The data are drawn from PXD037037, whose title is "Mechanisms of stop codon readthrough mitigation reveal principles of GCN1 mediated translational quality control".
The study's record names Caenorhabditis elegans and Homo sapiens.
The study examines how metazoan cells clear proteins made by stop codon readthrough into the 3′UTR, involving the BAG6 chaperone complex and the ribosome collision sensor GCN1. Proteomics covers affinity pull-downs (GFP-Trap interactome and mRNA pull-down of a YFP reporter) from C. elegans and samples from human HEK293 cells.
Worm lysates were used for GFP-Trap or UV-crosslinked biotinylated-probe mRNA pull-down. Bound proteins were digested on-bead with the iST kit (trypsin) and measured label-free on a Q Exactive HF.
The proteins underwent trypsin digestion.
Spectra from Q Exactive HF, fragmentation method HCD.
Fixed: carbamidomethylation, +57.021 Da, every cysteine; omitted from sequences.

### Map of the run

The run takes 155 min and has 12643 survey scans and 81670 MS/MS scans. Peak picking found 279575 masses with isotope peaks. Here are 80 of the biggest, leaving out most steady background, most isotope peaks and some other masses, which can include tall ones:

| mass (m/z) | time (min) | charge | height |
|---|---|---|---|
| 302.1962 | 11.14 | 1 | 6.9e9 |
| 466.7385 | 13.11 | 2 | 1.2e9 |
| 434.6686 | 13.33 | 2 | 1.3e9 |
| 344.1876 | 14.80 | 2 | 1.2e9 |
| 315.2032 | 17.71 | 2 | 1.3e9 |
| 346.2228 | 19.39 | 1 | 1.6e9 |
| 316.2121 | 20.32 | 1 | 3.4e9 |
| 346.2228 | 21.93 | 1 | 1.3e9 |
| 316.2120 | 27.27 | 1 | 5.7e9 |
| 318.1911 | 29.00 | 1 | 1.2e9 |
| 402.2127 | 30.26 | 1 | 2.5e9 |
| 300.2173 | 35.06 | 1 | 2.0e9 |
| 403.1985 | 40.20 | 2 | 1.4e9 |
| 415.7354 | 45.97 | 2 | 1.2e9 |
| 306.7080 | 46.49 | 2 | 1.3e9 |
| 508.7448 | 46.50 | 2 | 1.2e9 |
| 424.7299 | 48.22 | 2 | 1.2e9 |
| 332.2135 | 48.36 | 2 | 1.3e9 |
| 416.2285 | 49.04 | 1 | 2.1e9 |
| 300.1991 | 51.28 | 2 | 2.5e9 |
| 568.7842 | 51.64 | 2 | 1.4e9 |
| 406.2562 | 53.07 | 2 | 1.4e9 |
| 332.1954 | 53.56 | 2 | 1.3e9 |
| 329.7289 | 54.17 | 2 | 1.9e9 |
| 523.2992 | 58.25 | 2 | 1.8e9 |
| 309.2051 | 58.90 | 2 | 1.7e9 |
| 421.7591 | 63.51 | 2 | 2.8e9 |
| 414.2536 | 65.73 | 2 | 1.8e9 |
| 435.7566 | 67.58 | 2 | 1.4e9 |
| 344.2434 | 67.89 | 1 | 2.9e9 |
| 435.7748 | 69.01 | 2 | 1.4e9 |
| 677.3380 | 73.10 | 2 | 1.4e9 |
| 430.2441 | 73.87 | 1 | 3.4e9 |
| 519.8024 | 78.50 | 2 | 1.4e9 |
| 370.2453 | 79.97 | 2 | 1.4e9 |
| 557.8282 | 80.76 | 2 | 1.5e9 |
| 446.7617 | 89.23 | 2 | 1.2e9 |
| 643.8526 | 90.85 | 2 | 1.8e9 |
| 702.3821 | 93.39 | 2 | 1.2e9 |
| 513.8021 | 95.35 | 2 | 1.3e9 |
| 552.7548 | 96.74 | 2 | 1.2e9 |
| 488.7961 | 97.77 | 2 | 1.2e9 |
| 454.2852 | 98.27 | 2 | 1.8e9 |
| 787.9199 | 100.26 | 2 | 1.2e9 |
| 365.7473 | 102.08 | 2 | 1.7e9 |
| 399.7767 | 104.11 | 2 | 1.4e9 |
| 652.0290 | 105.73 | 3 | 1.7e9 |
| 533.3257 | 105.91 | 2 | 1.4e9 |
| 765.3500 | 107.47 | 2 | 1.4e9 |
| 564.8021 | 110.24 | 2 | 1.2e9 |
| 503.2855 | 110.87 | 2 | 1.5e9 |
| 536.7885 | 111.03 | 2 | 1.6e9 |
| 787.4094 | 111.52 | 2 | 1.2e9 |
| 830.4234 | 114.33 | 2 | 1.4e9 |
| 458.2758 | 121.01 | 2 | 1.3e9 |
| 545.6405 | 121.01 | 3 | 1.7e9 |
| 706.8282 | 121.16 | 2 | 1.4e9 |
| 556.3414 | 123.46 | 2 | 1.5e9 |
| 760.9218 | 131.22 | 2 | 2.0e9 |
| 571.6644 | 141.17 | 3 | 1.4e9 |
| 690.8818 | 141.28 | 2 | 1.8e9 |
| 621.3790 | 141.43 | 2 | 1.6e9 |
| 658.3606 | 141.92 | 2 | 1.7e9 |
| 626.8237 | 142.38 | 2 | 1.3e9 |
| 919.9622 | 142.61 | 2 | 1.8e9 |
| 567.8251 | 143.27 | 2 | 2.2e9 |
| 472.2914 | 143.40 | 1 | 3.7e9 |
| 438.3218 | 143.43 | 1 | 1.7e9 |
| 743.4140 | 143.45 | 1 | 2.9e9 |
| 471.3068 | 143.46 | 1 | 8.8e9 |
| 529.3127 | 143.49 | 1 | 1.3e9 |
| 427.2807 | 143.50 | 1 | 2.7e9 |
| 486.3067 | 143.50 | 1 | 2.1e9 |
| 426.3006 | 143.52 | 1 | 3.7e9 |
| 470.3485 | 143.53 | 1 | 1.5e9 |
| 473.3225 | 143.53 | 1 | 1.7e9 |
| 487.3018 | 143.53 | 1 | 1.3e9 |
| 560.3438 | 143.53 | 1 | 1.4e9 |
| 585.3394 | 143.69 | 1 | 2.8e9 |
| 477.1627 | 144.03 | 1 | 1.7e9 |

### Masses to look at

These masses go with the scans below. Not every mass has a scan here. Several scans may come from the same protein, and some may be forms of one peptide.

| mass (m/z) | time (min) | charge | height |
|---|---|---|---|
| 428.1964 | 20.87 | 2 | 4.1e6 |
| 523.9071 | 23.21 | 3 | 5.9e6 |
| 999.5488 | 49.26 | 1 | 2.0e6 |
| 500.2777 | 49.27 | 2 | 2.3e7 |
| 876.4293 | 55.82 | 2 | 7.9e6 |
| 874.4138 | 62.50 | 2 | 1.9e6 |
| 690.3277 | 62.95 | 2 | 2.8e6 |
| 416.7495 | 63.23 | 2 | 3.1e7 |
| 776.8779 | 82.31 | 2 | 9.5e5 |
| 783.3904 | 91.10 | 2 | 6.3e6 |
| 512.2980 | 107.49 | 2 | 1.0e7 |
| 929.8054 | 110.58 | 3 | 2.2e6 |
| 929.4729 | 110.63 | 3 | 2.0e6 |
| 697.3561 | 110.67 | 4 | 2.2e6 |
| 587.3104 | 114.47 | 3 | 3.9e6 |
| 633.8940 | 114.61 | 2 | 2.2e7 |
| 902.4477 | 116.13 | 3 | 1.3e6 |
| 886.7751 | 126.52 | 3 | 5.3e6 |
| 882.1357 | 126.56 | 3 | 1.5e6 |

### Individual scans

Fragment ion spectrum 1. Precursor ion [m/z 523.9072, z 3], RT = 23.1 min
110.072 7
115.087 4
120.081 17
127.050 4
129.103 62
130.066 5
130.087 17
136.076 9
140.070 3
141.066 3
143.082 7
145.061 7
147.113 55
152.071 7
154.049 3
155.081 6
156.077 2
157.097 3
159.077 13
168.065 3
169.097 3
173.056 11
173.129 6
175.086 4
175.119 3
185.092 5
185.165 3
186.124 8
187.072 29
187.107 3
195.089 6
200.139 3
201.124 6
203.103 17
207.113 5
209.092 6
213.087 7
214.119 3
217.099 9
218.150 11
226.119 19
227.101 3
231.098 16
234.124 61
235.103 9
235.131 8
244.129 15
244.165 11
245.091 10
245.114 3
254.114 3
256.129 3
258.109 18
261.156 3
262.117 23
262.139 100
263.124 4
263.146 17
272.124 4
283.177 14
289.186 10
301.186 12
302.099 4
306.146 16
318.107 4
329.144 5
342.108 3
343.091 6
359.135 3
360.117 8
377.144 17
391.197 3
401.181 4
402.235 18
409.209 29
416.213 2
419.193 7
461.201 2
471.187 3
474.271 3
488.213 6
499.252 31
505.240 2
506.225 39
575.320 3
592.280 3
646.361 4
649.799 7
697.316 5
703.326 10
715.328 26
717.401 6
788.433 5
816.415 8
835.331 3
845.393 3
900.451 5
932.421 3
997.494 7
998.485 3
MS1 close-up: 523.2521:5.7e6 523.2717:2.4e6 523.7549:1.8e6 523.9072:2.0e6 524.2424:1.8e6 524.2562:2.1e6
Possible peptides: {"DGVDGEPGKP[Oxidation]GEDGPK": "70%"}
Protein: Nematode cuticle collagen N-terminal domain-containing protein (col-138, A3QM98), if the peptide is right
Labelled peaks:
129.103: y1-H2O
130.087: y1-NH3
145.061: a2
147.113: y1
173.056: b2
244.129: a3
244.165: y2
254.114: b3-H2O
272.124: b3
283.177: y3-H2O
301.186: y3
302.099: int DGE
329.144: int GVDG
416.213: y4
419.193: b9-H2O++
499.252: y10++
592.280: y12++
649.799: y13++
697.316: y7-H2O
715.328: y7
900.451: y9
997.494: y10

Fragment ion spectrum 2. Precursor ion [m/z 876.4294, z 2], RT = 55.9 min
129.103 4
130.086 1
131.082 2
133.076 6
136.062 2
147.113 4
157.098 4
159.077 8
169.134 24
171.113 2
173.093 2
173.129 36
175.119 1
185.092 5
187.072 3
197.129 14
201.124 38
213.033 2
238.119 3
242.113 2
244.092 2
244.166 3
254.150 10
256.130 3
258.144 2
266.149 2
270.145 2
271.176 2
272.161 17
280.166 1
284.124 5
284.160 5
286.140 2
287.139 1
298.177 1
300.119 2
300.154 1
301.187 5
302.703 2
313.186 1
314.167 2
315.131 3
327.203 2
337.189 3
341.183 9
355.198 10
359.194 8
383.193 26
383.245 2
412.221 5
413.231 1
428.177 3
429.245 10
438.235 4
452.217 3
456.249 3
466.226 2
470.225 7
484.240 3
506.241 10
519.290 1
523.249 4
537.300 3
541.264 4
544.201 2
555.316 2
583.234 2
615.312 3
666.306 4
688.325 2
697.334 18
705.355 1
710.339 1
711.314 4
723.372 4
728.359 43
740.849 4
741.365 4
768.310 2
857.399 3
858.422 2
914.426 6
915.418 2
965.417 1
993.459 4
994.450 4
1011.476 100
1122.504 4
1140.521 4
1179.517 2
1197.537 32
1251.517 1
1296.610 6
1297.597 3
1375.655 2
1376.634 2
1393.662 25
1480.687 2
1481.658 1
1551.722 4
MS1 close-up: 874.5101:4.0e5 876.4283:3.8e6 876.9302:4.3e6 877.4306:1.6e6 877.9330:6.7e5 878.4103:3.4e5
Possible peptides: {"TVASPVGEPGEP[Oxidation]GEQGPK": "90%"}
Protein: Nematode cuticle collagen N-terminal domain-containing protein (col-138, A3QM98)
Labelled peaks:
129.103: y1-H2O
130.086: y1-NH3
131.082: int AS-CO
147.113: y1
157.098: int VG
159.077: int AS
169.134: int PV-CO
171.113: int VA
173.129: a2
185.092: int SP
187.072: int GE
197.129: int PV
201.124: b2
238.119: int ASP-H2O
244.166: y2
254.150: b3-H2O
256.130: int ASP
258.144: int VAS
272.161: b3
284.124: int GEP
284.160: y3-NH3
286.140: int VGE
300.119: int GEP[Oxidation]
301.187: y3
315.131: int GEQ
341.183: b4-H2O
355.198: int VASP
359.194: b4
383.193: int PVGE
412.221: y4-NH3
428.177: int P[Oxidation]GEQ
429.245: y4
438.235: b5-H2O
456.249: b5
506.241: y10++
537.300: b6-H2O
541.264: y5-NH3
555.316: b6
583.234: int PGEP[Oxidation]GE
615.312: y6
688.325: y14-H2O++
697.334: y14++
723.372: b8-H2O
728.359: y7
740.849: y15++
857.399: y8
914.426: y9
993.459: y10-H2O
994.450: y10-NH3
1011.476: y10
1122.504: y11-H2O
1140.521: y11
1179.517: y12-H2O
1197.537: y12
1296.610: y13
1375.655: y14-H2O
1376.634: y14-NH3
1393.662: y14
1480.687: y15
1551.722: y16

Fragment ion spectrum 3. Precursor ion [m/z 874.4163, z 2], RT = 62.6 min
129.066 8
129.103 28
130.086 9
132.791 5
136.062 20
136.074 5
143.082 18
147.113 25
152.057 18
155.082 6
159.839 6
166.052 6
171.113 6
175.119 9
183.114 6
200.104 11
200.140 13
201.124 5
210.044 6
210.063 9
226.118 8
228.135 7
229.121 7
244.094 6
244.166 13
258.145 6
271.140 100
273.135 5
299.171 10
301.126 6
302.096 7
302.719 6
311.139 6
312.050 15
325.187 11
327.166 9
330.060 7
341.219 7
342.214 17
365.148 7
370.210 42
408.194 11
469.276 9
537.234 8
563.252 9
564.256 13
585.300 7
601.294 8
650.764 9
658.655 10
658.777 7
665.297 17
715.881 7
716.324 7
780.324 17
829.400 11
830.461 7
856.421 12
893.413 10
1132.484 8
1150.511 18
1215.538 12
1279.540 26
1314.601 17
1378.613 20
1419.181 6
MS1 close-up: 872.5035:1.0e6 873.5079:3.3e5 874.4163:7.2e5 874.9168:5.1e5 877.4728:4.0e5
Possible peptides: {"AAQVVEEQIDQEM[Oxidation]NK": "99%"}
Protein: Thioredoxin domain-containing protein 9 (txdc-9, Q11183)
Labelled peaks:
129.103: y1-H2O
130.086: y1-NH3
143.082: b2
147.113: y1
200.104: int AQ
200.140: int QV-CO
201.124: int VE-CO
228.135: int QV
229.121: int VE
244.094: int DQ
271.140: b3
299.171: int AQV
342.214: a4
370.210: b4
408.194: y3
469.276: b5
537.234: y4
601.294: y5-CH4SO
665.297: y5
716.324: y6-CH4SO
780.324: y6
829.400: y7-CH4SO
893.413: y7
1132.484: y9-H2O
1150.511: y9
1279.540: y10
1378.613: y11

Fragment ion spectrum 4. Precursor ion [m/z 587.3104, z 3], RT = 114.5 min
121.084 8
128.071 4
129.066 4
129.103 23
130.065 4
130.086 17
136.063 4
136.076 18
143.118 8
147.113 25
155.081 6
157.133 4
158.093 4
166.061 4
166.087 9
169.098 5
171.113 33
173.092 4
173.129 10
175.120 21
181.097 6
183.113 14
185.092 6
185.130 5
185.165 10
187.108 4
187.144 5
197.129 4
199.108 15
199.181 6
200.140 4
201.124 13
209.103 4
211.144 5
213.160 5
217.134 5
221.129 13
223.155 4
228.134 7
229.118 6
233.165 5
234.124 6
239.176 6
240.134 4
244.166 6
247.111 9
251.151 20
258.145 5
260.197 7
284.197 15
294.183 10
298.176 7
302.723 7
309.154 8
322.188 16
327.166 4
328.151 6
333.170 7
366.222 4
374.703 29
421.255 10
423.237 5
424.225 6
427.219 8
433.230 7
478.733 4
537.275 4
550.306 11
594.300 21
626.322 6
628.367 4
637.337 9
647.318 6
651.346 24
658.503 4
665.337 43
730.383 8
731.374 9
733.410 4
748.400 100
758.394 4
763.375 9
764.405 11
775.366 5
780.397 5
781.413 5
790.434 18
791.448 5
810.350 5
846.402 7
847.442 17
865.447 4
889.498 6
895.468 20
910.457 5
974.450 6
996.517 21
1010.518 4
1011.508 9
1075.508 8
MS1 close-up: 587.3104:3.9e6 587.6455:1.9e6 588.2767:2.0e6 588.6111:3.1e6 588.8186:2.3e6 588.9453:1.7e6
Possible peptides: {"LHATNGAVTFPTEVFR": "99%"}
Protein: Major sperm protein (CELE_R07E5.15, O62342)
Labelled peaks:
129.066: int GA
143.118: int AV-CO
155.081: int AT-H2O
158.093: y1-NH3
171.113: int AV
173.092: int AT
173.129: int VT-CO
175.120: y1
181.097: int PT-H2O
183.113: int VT-H2O
199.108: int PT
201.124: int VT
209.103: int HA
223.155: a2
228.134: int GAV
229.118: int EV
251.151: b2
322.188: b3
328.151: int PTE
333.170: b7++
374.703: y6++
421.255: y3
423.237: b4
424.225: b9-H2O++
427.219: int PTEV
433.230: b9++
537.275: b5
594.300: b6
637.337: a7
651.346: y5
665.337: b7
730.383: y6-H2O
731.374: y6-NH3
748.400: y6
764.405: b8
847.442: b9-H2O
865.447: b9
895.468: y7
996.517: y8

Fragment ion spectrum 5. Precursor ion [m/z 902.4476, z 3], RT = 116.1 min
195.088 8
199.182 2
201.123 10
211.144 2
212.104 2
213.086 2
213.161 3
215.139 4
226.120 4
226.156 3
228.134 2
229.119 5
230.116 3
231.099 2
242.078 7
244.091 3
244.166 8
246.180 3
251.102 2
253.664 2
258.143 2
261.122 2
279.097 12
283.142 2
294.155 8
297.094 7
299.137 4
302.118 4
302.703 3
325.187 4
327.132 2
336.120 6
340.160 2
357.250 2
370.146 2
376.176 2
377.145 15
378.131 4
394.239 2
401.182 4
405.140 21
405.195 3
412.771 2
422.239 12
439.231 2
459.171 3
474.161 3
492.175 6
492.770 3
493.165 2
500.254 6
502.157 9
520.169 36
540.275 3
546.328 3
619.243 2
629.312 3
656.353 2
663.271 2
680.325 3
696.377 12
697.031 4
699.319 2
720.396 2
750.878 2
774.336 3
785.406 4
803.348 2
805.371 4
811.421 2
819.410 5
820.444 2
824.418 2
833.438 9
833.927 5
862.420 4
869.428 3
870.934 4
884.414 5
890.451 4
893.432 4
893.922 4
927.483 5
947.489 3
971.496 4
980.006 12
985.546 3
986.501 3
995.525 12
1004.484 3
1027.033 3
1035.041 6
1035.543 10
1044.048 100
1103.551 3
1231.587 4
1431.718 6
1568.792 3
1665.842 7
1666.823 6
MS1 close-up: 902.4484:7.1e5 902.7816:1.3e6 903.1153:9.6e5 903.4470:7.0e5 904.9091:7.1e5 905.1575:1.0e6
Possible peptides: {"SN[Ammonia-loss]GYDVPPLNPHSIQVNEEREISK": "40%"}
Protein: Na(+)/H(+) exchange regulatory cofactor-like protein nrfl-1 (nrfl-1, G5EDM4), if the peptide is right
Labelled peaks:
201.123: int SI
211.144: int PL
212.104: int NP
228.134: int LN
242.078: b3
244.091: int NE
251.102: int YD-CO
279.097: int YD
325.187: int PLN
336.120: int GYD
377.145: a4
405.140: b4
422.239: int PPLN
492.175: a5
502.157: b5-H2O
520.169: b5
619.243: b6
656.353: int PPLNPH
824.418: y14-H2O++
833.438: y14++
890.451: y7
986.501: y8-H2O
995.525: y17++
1004.484: y8
1035.041: y18-H2O++
1035.543: y18-NH3++
1044.048: y18++
1103.551: y9
1431.718: y12
1568.792: y13
1665.842: y14

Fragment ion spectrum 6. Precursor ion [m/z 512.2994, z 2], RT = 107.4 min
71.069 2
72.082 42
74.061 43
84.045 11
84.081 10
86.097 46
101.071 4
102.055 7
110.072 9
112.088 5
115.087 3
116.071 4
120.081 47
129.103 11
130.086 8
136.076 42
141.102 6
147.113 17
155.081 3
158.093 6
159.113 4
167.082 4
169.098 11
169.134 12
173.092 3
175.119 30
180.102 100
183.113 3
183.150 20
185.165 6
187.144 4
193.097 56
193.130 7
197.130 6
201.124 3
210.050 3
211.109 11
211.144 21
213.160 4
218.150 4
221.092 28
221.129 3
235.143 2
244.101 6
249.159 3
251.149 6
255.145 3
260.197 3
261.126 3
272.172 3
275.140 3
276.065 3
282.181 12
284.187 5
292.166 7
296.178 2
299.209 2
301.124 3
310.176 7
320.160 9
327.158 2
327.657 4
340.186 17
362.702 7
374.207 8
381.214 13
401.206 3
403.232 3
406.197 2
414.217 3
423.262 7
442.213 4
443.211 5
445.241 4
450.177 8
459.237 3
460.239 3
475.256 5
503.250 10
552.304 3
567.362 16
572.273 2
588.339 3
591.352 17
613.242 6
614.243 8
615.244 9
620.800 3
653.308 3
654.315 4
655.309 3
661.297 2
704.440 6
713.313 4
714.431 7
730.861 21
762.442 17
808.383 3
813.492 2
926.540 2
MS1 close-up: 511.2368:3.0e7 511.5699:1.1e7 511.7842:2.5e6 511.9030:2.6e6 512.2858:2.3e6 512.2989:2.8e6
Possible peptides: {"GYVLPIYAK": "99%"}
Protein: Major sperm protein (CELE_R07E5.15, O62342)
Labelled peaks:
72.082: V immonium
84.081: K-NH3 immonium
86.097: L/I immonium
129.103: y1-H2O
130.086: y1-NH3
136.076: Y immonium
147.113: y1
193.097: a2
201.124: y2-NH3
218.150: y2
221.092: b2
292.166: a3
296.178: y5++
320.160: b3
374.207: int PIY
381.214: y3
591.352: y5
704.440: y6

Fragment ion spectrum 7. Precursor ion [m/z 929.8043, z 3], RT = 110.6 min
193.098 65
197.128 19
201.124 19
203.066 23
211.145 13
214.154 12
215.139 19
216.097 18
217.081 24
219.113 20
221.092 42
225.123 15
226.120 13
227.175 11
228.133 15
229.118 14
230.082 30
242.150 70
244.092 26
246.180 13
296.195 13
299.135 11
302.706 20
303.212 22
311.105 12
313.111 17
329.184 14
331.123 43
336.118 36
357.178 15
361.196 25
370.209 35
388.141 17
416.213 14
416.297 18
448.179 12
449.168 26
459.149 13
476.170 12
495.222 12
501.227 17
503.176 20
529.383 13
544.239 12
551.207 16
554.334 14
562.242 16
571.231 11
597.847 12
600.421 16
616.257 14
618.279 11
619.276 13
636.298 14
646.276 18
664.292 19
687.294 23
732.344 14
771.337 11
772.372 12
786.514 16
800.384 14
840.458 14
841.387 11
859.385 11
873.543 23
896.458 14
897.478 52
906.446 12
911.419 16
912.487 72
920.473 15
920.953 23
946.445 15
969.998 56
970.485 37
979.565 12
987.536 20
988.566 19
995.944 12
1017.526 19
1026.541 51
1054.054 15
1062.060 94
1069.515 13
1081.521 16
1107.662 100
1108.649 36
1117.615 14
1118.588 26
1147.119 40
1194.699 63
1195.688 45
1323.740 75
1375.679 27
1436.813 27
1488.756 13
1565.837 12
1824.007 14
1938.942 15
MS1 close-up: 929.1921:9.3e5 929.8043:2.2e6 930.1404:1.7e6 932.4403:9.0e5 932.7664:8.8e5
Possible peptides: {"GYDSAGIAIDGSNEIESPHSSVALLRK isolated at M+1": "99%"}
Protein: glutamine--fructose-6-phosphate transaminase (isomerizing) (gfat-1, Q19130)
Labelled peaks:
193.098: a2
201.124: int ID-CO
203.066: int DS
216.097: int SAG
217.081: int ES
221.092: b2
227.175: int LL
229.118: int ID
242.150: int AGI
244.092: int NE
303.212: y2
313.111: int SNE-H2O
329.184: int SAGI
331.123: int SNE
336.118: b3
357.178: int NEI
416.297: y3
476.170: b5-H2O
529.383: y4
551.207: b6
554.334: y10++
597.847: y11++
600.421: y5
636.298: a7
646.276: b7-H2O
664.292: b7
786.514: y7
840.458: y15++
873.543: y8
912.487: y17++
969.998: y18++
1017.526: y19-H2O++
1026.541: y19++
1062.060: y20++
1107.662: y10
1118.588: y21++
1147.119: y22++
1194.699: y11
1323.740: y12
1436.813: y13
1565.837: y14

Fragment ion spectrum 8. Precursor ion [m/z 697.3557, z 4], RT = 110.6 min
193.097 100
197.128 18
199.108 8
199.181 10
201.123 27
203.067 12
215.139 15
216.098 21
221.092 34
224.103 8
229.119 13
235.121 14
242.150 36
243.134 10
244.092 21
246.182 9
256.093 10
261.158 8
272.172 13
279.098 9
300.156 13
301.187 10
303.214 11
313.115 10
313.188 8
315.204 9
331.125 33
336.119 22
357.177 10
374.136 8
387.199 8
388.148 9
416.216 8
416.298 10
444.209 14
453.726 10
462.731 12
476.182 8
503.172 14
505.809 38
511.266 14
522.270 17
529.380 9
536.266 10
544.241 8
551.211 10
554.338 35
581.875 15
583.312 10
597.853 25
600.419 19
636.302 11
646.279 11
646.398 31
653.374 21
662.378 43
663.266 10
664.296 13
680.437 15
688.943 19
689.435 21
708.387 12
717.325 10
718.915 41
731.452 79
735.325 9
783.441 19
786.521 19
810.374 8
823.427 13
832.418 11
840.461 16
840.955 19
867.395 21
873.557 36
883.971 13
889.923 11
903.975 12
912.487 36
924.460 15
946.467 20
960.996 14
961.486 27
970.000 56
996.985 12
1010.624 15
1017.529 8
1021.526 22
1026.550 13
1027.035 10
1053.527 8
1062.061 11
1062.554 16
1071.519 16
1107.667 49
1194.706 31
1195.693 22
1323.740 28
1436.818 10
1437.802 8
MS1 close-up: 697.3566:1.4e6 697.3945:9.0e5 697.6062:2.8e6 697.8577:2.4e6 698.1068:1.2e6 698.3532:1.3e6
Possible peptides: {"GYDSAGIAIDGSNEIESPHSSVALLRK": "99%"}
Protein: glutamine--fructose-6-phosphate transaminase (isomerizing) (gfat-1, Q19130)
Labelled peaks:
193.097: a2
201.123: int ID-CO
203.067: int DS
215.139: int EI-CO
216.098: int SAG
221.092: b2
229.119: int ID
235.121: int PH
242.150: int AGI
243.134: int EI
244.092: int NE
279.098: int YD
300.156: int AID
303.214: y2
313.115: int SNE-H2O
313.188: int AGIA
331.125: int SNE
336.119: b3
357.177: int NEI
388.148: int GSNE
416.298: y3
444.209: int SNEI
476.182: b5-H2O
505.809: y9++
529.380: y4
551.211: b6
554.338: y10++
597.853: y11++
600.419: y5
636.302: a7
646.279: b7-H2O
653.374: y12-H2O++
662.378: y12++
664.296: b7
717.325: b8-H2O
718.915: y13++
735.325: b8
783.441: y14++
786.521: y7
840.461: y15++
840.955: y15++ M+1
873.557: y8
883.971: y16++
903.975: y17-NH3++
912.487: y17++
960.996: y18-H2O++
961.486: y18-NH3++
970.000: y18++
1010.624: y9
1017.529: y19-H2O++
1026.550: y19++
1062.061: y20++
1062.554: y20++ M+1
1107.667: y10
1194.706: y11
1323.740: y12
1436.818: y13

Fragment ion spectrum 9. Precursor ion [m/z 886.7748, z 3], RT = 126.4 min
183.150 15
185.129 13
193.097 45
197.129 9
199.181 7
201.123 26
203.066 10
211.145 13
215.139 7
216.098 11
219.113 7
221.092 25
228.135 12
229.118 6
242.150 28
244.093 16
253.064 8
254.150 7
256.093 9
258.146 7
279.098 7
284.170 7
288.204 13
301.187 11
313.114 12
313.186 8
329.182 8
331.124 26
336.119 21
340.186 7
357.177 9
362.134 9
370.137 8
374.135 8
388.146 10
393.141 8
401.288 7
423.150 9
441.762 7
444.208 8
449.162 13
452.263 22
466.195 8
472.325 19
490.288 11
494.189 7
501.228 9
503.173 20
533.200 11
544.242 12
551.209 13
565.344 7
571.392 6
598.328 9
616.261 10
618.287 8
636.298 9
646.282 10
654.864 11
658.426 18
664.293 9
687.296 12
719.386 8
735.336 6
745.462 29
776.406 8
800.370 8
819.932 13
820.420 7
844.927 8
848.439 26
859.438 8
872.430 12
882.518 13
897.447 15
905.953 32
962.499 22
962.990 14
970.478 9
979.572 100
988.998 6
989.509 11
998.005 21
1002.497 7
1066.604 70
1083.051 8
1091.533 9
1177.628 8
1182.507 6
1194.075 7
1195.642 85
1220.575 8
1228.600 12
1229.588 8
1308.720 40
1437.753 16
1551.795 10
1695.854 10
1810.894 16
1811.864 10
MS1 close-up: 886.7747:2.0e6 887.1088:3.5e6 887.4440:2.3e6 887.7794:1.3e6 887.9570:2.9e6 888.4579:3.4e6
Relative to scan 8, the neutral mass is about 128.09 Da lighter. Recurring here: scan 8's b2, b3, b6, b7 and b8. Shifted by that mass: scan 8's y3 to 288.204 (y2 here), y4 to 401.288 (y3 here), y5 to 472.325 (y4 here), y7 to 658.426 (y6 here), y8 to 745.462 (y7 here).
Possible peptides: {"GYDSAGIAIDGSNEIESPHSSVALLR": "99%"}
Protein: glutamine--fructose-6-phosphate transaminase (isomerizing) (gfat-1, Q19130)
Labelled peaks:
185.129: int IA
193.097: a2
201.123: int ID-CO
203.066: int DS
216.098: int SAG
221.092: b2
229.118: int ID
242.150: int AGI
244.093: int NE
258.146: int SVA
279.098: int YD
288.204: y2
313.114: int SNE-H2O
313.186: int AGIA
329.182: int SAGI
331.124: int SNE
336.119: b3
357.177: int NEI
388.146: int GSNE
401.288: y3
423.150: b4
441.762: y8++
444.208: int SNEI
466.195: a5
472.325: y4
490.288: y9++
494.189: b5
533.200: b6-H2O
551.209: b6
571.392: y5
598.328: y11++
636.298: a7
646.282: b7-H2O
654.864: y12++
658.426: y6
664.293: b7
719.386: y13++
735.336: b8
745.462: y7
776.406: y14++
819.932: y15++
848.439: y16++
882.518: y8
897.447: y17-NH3++
905.953: y17++
962.499: y18++
979.572: y9
988.998: y19-H2O++
989.509: y19-NH3++
998.005: y19++
1066.604: y10
1083.051: y21++
1177.628: y11-H2O
1195.642: y11
1308.720: y12
1437.753: y13
1551.795: y14
1695.854: y16
1810.894: y17

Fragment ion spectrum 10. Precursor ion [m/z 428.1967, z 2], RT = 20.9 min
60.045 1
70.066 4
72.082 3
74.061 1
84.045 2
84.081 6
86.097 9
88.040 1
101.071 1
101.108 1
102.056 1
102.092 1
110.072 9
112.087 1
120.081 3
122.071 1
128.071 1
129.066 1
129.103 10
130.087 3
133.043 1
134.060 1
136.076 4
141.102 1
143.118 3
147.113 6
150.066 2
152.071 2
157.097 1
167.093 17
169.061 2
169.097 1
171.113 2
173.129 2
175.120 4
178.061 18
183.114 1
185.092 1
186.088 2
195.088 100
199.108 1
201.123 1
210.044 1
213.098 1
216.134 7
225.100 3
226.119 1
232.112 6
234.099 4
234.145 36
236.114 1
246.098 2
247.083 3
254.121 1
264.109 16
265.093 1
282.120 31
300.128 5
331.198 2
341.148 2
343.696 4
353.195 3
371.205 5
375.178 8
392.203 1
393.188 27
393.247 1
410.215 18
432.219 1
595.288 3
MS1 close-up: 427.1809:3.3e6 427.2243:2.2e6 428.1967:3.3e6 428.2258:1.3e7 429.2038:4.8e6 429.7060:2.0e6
Possible peptides: none found

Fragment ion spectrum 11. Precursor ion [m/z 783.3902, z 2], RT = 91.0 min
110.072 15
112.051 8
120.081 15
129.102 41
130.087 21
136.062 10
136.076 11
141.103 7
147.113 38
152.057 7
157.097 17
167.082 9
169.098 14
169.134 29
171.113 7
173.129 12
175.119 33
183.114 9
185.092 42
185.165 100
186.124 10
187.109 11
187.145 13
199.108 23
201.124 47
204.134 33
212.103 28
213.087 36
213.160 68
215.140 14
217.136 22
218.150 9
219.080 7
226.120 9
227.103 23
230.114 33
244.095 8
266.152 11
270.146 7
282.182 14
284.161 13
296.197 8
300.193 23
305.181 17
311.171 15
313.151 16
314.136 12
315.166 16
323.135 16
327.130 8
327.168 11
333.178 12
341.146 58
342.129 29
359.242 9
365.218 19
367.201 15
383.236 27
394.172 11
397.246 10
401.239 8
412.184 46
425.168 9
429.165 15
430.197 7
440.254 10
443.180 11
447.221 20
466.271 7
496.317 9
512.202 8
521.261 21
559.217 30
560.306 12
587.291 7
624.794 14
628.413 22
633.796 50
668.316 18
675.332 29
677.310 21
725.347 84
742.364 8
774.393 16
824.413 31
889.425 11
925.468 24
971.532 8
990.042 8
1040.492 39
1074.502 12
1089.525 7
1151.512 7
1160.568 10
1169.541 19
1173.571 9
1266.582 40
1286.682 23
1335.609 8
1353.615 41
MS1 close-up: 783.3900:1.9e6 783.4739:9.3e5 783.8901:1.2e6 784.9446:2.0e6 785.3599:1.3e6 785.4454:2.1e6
Possible peptides: {"VISPEDTVGFSESAK": "99%"}
Protein: Vesicle-fusing ATPase (nsf-1, Q94392)
Labelled peaks:
120.081: F immonium
129.102: y1-H2O
130.087: y1-NH3
147.113: y1
157.097: int VG
167.082: int SP-H2O
185.092: int SP
185.165: a2
199.108: int PE-CO
201.124: y2-NH3
213.160: b2
218.150: y2
227.103: int PE
282.182: b3-H2O
300.193: b3
305.181: y3
314.136: int SPE
342.129: int PED
397.246: b4
429.165: int SPED
443.180: int PEDT
521.261: y5
624.794: y12-H2O++
633.796: y12++
668.316: y6
677.310: y13++
725.347: y7
742.364: b7
774.393: p-H2O++
824.413: y8
925.468: y9
1040.492: y10
1151.512: y11-H2O
1169.541: y11
1266.582: y12
1335.609: y13-H2O
1353.615: y13

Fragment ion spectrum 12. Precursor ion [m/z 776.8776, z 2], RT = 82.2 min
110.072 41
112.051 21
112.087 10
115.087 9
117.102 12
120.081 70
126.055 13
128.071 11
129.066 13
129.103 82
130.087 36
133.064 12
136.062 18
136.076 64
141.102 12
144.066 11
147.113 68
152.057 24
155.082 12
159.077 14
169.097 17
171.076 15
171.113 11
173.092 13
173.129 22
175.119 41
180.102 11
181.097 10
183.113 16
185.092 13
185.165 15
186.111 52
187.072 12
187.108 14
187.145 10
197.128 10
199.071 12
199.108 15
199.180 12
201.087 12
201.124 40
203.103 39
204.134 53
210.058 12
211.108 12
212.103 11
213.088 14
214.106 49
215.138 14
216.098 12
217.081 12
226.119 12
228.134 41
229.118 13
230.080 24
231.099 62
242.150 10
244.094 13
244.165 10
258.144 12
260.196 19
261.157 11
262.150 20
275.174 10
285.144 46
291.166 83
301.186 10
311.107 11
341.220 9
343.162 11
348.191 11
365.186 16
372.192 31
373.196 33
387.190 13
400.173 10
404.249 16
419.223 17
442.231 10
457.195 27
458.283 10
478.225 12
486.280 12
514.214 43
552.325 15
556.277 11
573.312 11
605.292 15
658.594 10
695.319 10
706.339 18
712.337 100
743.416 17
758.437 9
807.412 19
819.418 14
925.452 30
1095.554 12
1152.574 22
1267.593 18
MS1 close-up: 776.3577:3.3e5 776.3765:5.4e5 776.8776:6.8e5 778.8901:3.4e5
Possible peptides: unidentified

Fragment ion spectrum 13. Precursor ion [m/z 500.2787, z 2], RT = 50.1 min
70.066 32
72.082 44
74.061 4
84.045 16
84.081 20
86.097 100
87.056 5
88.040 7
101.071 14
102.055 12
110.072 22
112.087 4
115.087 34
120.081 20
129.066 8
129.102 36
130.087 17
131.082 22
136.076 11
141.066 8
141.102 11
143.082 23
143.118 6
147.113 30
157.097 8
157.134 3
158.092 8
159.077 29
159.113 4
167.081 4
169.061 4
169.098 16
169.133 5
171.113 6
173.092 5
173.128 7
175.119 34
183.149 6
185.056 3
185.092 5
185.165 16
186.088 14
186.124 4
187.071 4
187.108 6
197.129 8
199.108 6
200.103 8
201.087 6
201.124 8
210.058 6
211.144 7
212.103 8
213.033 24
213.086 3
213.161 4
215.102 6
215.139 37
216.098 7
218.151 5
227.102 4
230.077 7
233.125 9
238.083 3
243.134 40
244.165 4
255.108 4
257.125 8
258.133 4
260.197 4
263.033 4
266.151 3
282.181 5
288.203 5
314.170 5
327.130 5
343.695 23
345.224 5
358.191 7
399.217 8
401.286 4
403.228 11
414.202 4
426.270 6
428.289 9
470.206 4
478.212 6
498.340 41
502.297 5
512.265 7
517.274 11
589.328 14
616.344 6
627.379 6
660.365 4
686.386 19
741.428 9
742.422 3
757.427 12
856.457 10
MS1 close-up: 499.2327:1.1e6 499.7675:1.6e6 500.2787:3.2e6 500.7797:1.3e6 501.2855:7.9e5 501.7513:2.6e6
Possible peptides: {"LEAPSVGGAAK": "99%"}
Protein: Tubulin polymerization-promoting protein homolog (tppp-1, P91127)
Labelled peaks:
70.066: P immonium
72.082: V immonium
84.045: E-H2O immonium
84.081: K-NH3 immonium
86.097: L/I immonium
102.055: E immonium
129.102: y1-H2O
130.087: y1-NH3
147.113: y1
186.088: int GGA
200.103: int GAA
201.124: y2-NH3
215.139: a2
218.151: y2
243.134: b2
257.125: int GGAA
314.170: b3
343.695: y8++
403.228: y5
502.297: y6
589.328: y7
686.386: y8
757.427: y9

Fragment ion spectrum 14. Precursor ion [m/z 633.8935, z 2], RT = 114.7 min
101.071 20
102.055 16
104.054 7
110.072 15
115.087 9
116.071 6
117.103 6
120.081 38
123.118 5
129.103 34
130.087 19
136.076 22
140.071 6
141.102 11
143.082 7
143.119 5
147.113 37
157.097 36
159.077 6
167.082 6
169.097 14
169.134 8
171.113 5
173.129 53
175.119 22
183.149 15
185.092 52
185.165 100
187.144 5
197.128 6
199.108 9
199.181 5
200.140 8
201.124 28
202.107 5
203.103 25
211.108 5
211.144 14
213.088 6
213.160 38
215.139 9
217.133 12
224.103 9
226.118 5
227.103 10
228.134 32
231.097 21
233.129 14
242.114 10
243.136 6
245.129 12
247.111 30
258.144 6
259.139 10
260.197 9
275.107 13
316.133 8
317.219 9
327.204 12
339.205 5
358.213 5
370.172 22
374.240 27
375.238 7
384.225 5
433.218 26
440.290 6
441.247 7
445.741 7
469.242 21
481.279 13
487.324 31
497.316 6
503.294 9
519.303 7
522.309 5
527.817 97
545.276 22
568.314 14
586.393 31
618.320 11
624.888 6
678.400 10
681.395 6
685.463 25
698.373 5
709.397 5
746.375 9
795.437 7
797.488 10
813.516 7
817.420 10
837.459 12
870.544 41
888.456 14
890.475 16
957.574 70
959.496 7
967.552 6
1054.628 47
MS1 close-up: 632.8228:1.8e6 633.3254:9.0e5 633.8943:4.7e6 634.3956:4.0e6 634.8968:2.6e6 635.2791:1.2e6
Possible peptides: {"VLPSGQVVLGGIK": "65%", "VLPSGQVVLGGLK": "35%"}
I/L variants: identical fragment masses.
Protein: glutamine--fructose-6-phosphate transaminase (isomerizing) (gfat-1, Q19130)
Labelled peaks, taking the likeliest candidate:
101.071: Q immonium
129.103: y1-H2O
130.087: y1-NH3
147.113: y1
185.165: a2
213.160: b2
224.103: int PSG-H2O
228.134: int LGG
242.114: int PSG
260.197: y2
317.219: y3
327.204: int QVV
370.172: int PSGQ
374.240: y4
384.225: int GQVV
440.290: int QVVL
469.242: int PSGQV
487.324: y5
519.303: y11-NH3++
527.817: y11++
568.314: int PSGQVV
586.393: y6
624.888: p-H2O++
681.395: b7
685.463: y7
813.516: y8
870.544: y9
957.574: y10
1054.628: y11

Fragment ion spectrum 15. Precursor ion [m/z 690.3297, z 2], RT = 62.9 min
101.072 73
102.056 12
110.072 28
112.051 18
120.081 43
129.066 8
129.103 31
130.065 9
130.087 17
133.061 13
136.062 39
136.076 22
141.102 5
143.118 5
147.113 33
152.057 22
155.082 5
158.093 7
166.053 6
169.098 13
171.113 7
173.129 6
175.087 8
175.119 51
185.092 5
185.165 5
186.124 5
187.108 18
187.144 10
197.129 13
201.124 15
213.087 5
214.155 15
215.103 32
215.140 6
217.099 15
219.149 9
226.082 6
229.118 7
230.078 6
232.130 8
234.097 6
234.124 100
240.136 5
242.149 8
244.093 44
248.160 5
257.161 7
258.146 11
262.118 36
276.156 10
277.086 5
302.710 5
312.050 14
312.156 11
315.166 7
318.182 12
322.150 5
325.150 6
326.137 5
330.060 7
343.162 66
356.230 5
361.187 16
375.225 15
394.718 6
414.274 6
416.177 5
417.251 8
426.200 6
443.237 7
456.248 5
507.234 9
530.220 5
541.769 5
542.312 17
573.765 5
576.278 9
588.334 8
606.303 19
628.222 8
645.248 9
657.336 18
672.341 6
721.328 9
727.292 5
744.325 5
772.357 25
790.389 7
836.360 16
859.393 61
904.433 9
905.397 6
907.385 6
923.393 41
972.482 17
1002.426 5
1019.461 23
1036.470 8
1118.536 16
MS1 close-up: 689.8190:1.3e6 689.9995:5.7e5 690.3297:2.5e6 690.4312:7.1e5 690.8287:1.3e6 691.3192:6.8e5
Possible peptides: {"NFVDNSDNVVEK": "99%"}
Protein: uS12 prolyl 3-hydroxylase (C17G10.1, Q09973)
Labelled peaks:
102.056: E immonium
120.081: F immonium
129.103: y1-H2O
130.087: y1-NH3
147.113: y1
234.124: a2
258.146: y2-H2O
262.118: b2
276.156: y2
361.187: b3
375.225: y3
416.177: int VDNS
588.334: y5
790.389: y7
904.433: y8
1002.426: y9-NH3
1019.461: y9
1118.536: y10

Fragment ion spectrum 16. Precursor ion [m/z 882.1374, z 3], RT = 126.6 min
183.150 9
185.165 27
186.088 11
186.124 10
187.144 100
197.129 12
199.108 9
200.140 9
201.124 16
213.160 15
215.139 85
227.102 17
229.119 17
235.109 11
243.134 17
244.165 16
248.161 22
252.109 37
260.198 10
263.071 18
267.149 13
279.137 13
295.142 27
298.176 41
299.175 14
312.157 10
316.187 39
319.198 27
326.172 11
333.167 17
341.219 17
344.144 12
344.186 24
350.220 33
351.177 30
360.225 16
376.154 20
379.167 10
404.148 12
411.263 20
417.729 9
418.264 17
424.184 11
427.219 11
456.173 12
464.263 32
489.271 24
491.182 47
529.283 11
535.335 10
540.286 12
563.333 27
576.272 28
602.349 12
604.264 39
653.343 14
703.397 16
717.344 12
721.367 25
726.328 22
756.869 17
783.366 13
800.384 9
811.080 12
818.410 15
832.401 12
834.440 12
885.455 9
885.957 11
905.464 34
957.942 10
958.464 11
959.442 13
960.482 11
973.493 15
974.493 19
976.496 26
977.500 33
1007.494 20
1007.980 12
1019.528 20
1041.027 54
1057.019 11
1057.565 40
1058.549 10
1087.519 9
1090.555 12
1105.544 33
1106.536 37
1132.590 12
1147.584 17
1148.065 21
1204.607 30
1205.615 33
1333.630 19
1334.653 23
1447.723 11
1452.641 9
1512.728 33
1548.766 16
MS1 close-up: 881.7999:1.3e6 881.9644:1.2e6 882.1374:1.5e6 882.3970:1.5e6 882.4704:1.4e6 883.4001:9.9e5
Possible peptides: {"IVHNVPVDTGRPTDFYSDLVVATK isolated at M+1": "85%"}
Protein: Odorant response abnormal protein 4 (odr-4, Q8I7F8)
Labelled peaks:
185.165: a2
201.124: y4-NH3++
213.160: b2
248.161: y2
319.198: y3
350.220: b3
418.264: y4
464.263: b4
489.271: y9-H2O++
535.335: a5
563.333: b5
811.080: y22+++
885.455: y16++
885.957: y16++ M+1
1007.494: b18++
1041.027: y19++
1090.555: y20++
1147.584: y21++

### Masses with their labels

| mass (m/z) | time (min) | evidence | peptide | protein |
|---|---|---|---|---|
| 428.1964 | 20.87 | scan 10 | unknown | - |
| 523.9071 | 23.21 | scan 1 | DGVDGEPGKP[Oxidation]GEDGPK (uncertain) | col-138, if the peptide is right |
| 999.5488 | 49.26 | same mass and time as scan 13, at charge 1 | LEAPSVGGAAK | tppp-1 |
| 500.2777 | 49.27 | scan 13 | LEAPSVGGAAK | tppp-1 |
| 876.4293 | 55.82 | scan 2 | TVASPVGEPGEP[Oxidation]GEQGPK | col-138 |
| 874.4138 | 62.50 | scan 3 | AAQVVEEQIDQEM[Oxidation]NK | txdc-9 |
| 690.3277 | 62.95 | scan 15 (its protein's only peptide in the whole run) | NFVDNSDNVVEK | C17G10.1 (rests on one peptide) |
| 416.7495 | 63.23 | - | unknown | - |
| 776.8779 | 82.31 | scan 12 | unknown | - |
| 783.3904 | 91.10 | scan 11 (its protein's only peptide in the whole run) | VISPEDTVGFSESAK | nsf-1 (rests on one peptide) |
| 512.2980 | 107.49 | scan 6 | GYVLPIYAK | Major sperm protein (O62342) |
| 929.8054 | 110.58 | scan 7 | GYDSAGIAIDGSNEIESPHSSVALLRK isolated at M+1 | gfat-1 |
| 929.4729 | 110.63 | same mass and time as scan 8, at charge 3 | GYDSAGIAIDGSNEIESPHSSVALLRK | gfat-1 |
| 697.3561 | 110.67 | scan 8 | GYDSAGIAIDGSNEIESPHSSVALLRK | gfat-1 |
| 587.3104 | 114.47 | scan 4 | LHATNGAVTFPTEVFR | Major sperm protein (O62342) |
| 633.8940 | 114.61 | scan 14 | VLPSGQVVLGGIK (I or L uncertain) | gfat-1 |
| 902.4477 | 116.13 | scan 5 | SN[Ammonia-loss]GYDVPPLNPHSIQVNEEREISK (only a guess) | nrfl-1, if the peptide is right |
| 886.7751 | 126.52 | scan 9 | GYDSAGIAIDGSNEIESPHSSVALLR | gfat-1 |
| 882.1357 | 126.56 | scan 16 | IVHNVPVDTGRPTDFYSDLVVATK isolated at M+1 | odr-4 |

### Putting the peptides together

- Scans 4 and 6: 2 peptides of Major sperm protein (CELE_R07E5.15, O62342). These scans cover residues 39-54 and 84-92 of its 253 residues.
- Scans 7, 8, 9 and 14: 3 peptides of glutamine--fructose-6-phosphate transaminase (isomerizing) (gfat-1, Q19130). These scans cover residues 34-60 and 388-400 of its 725 residues.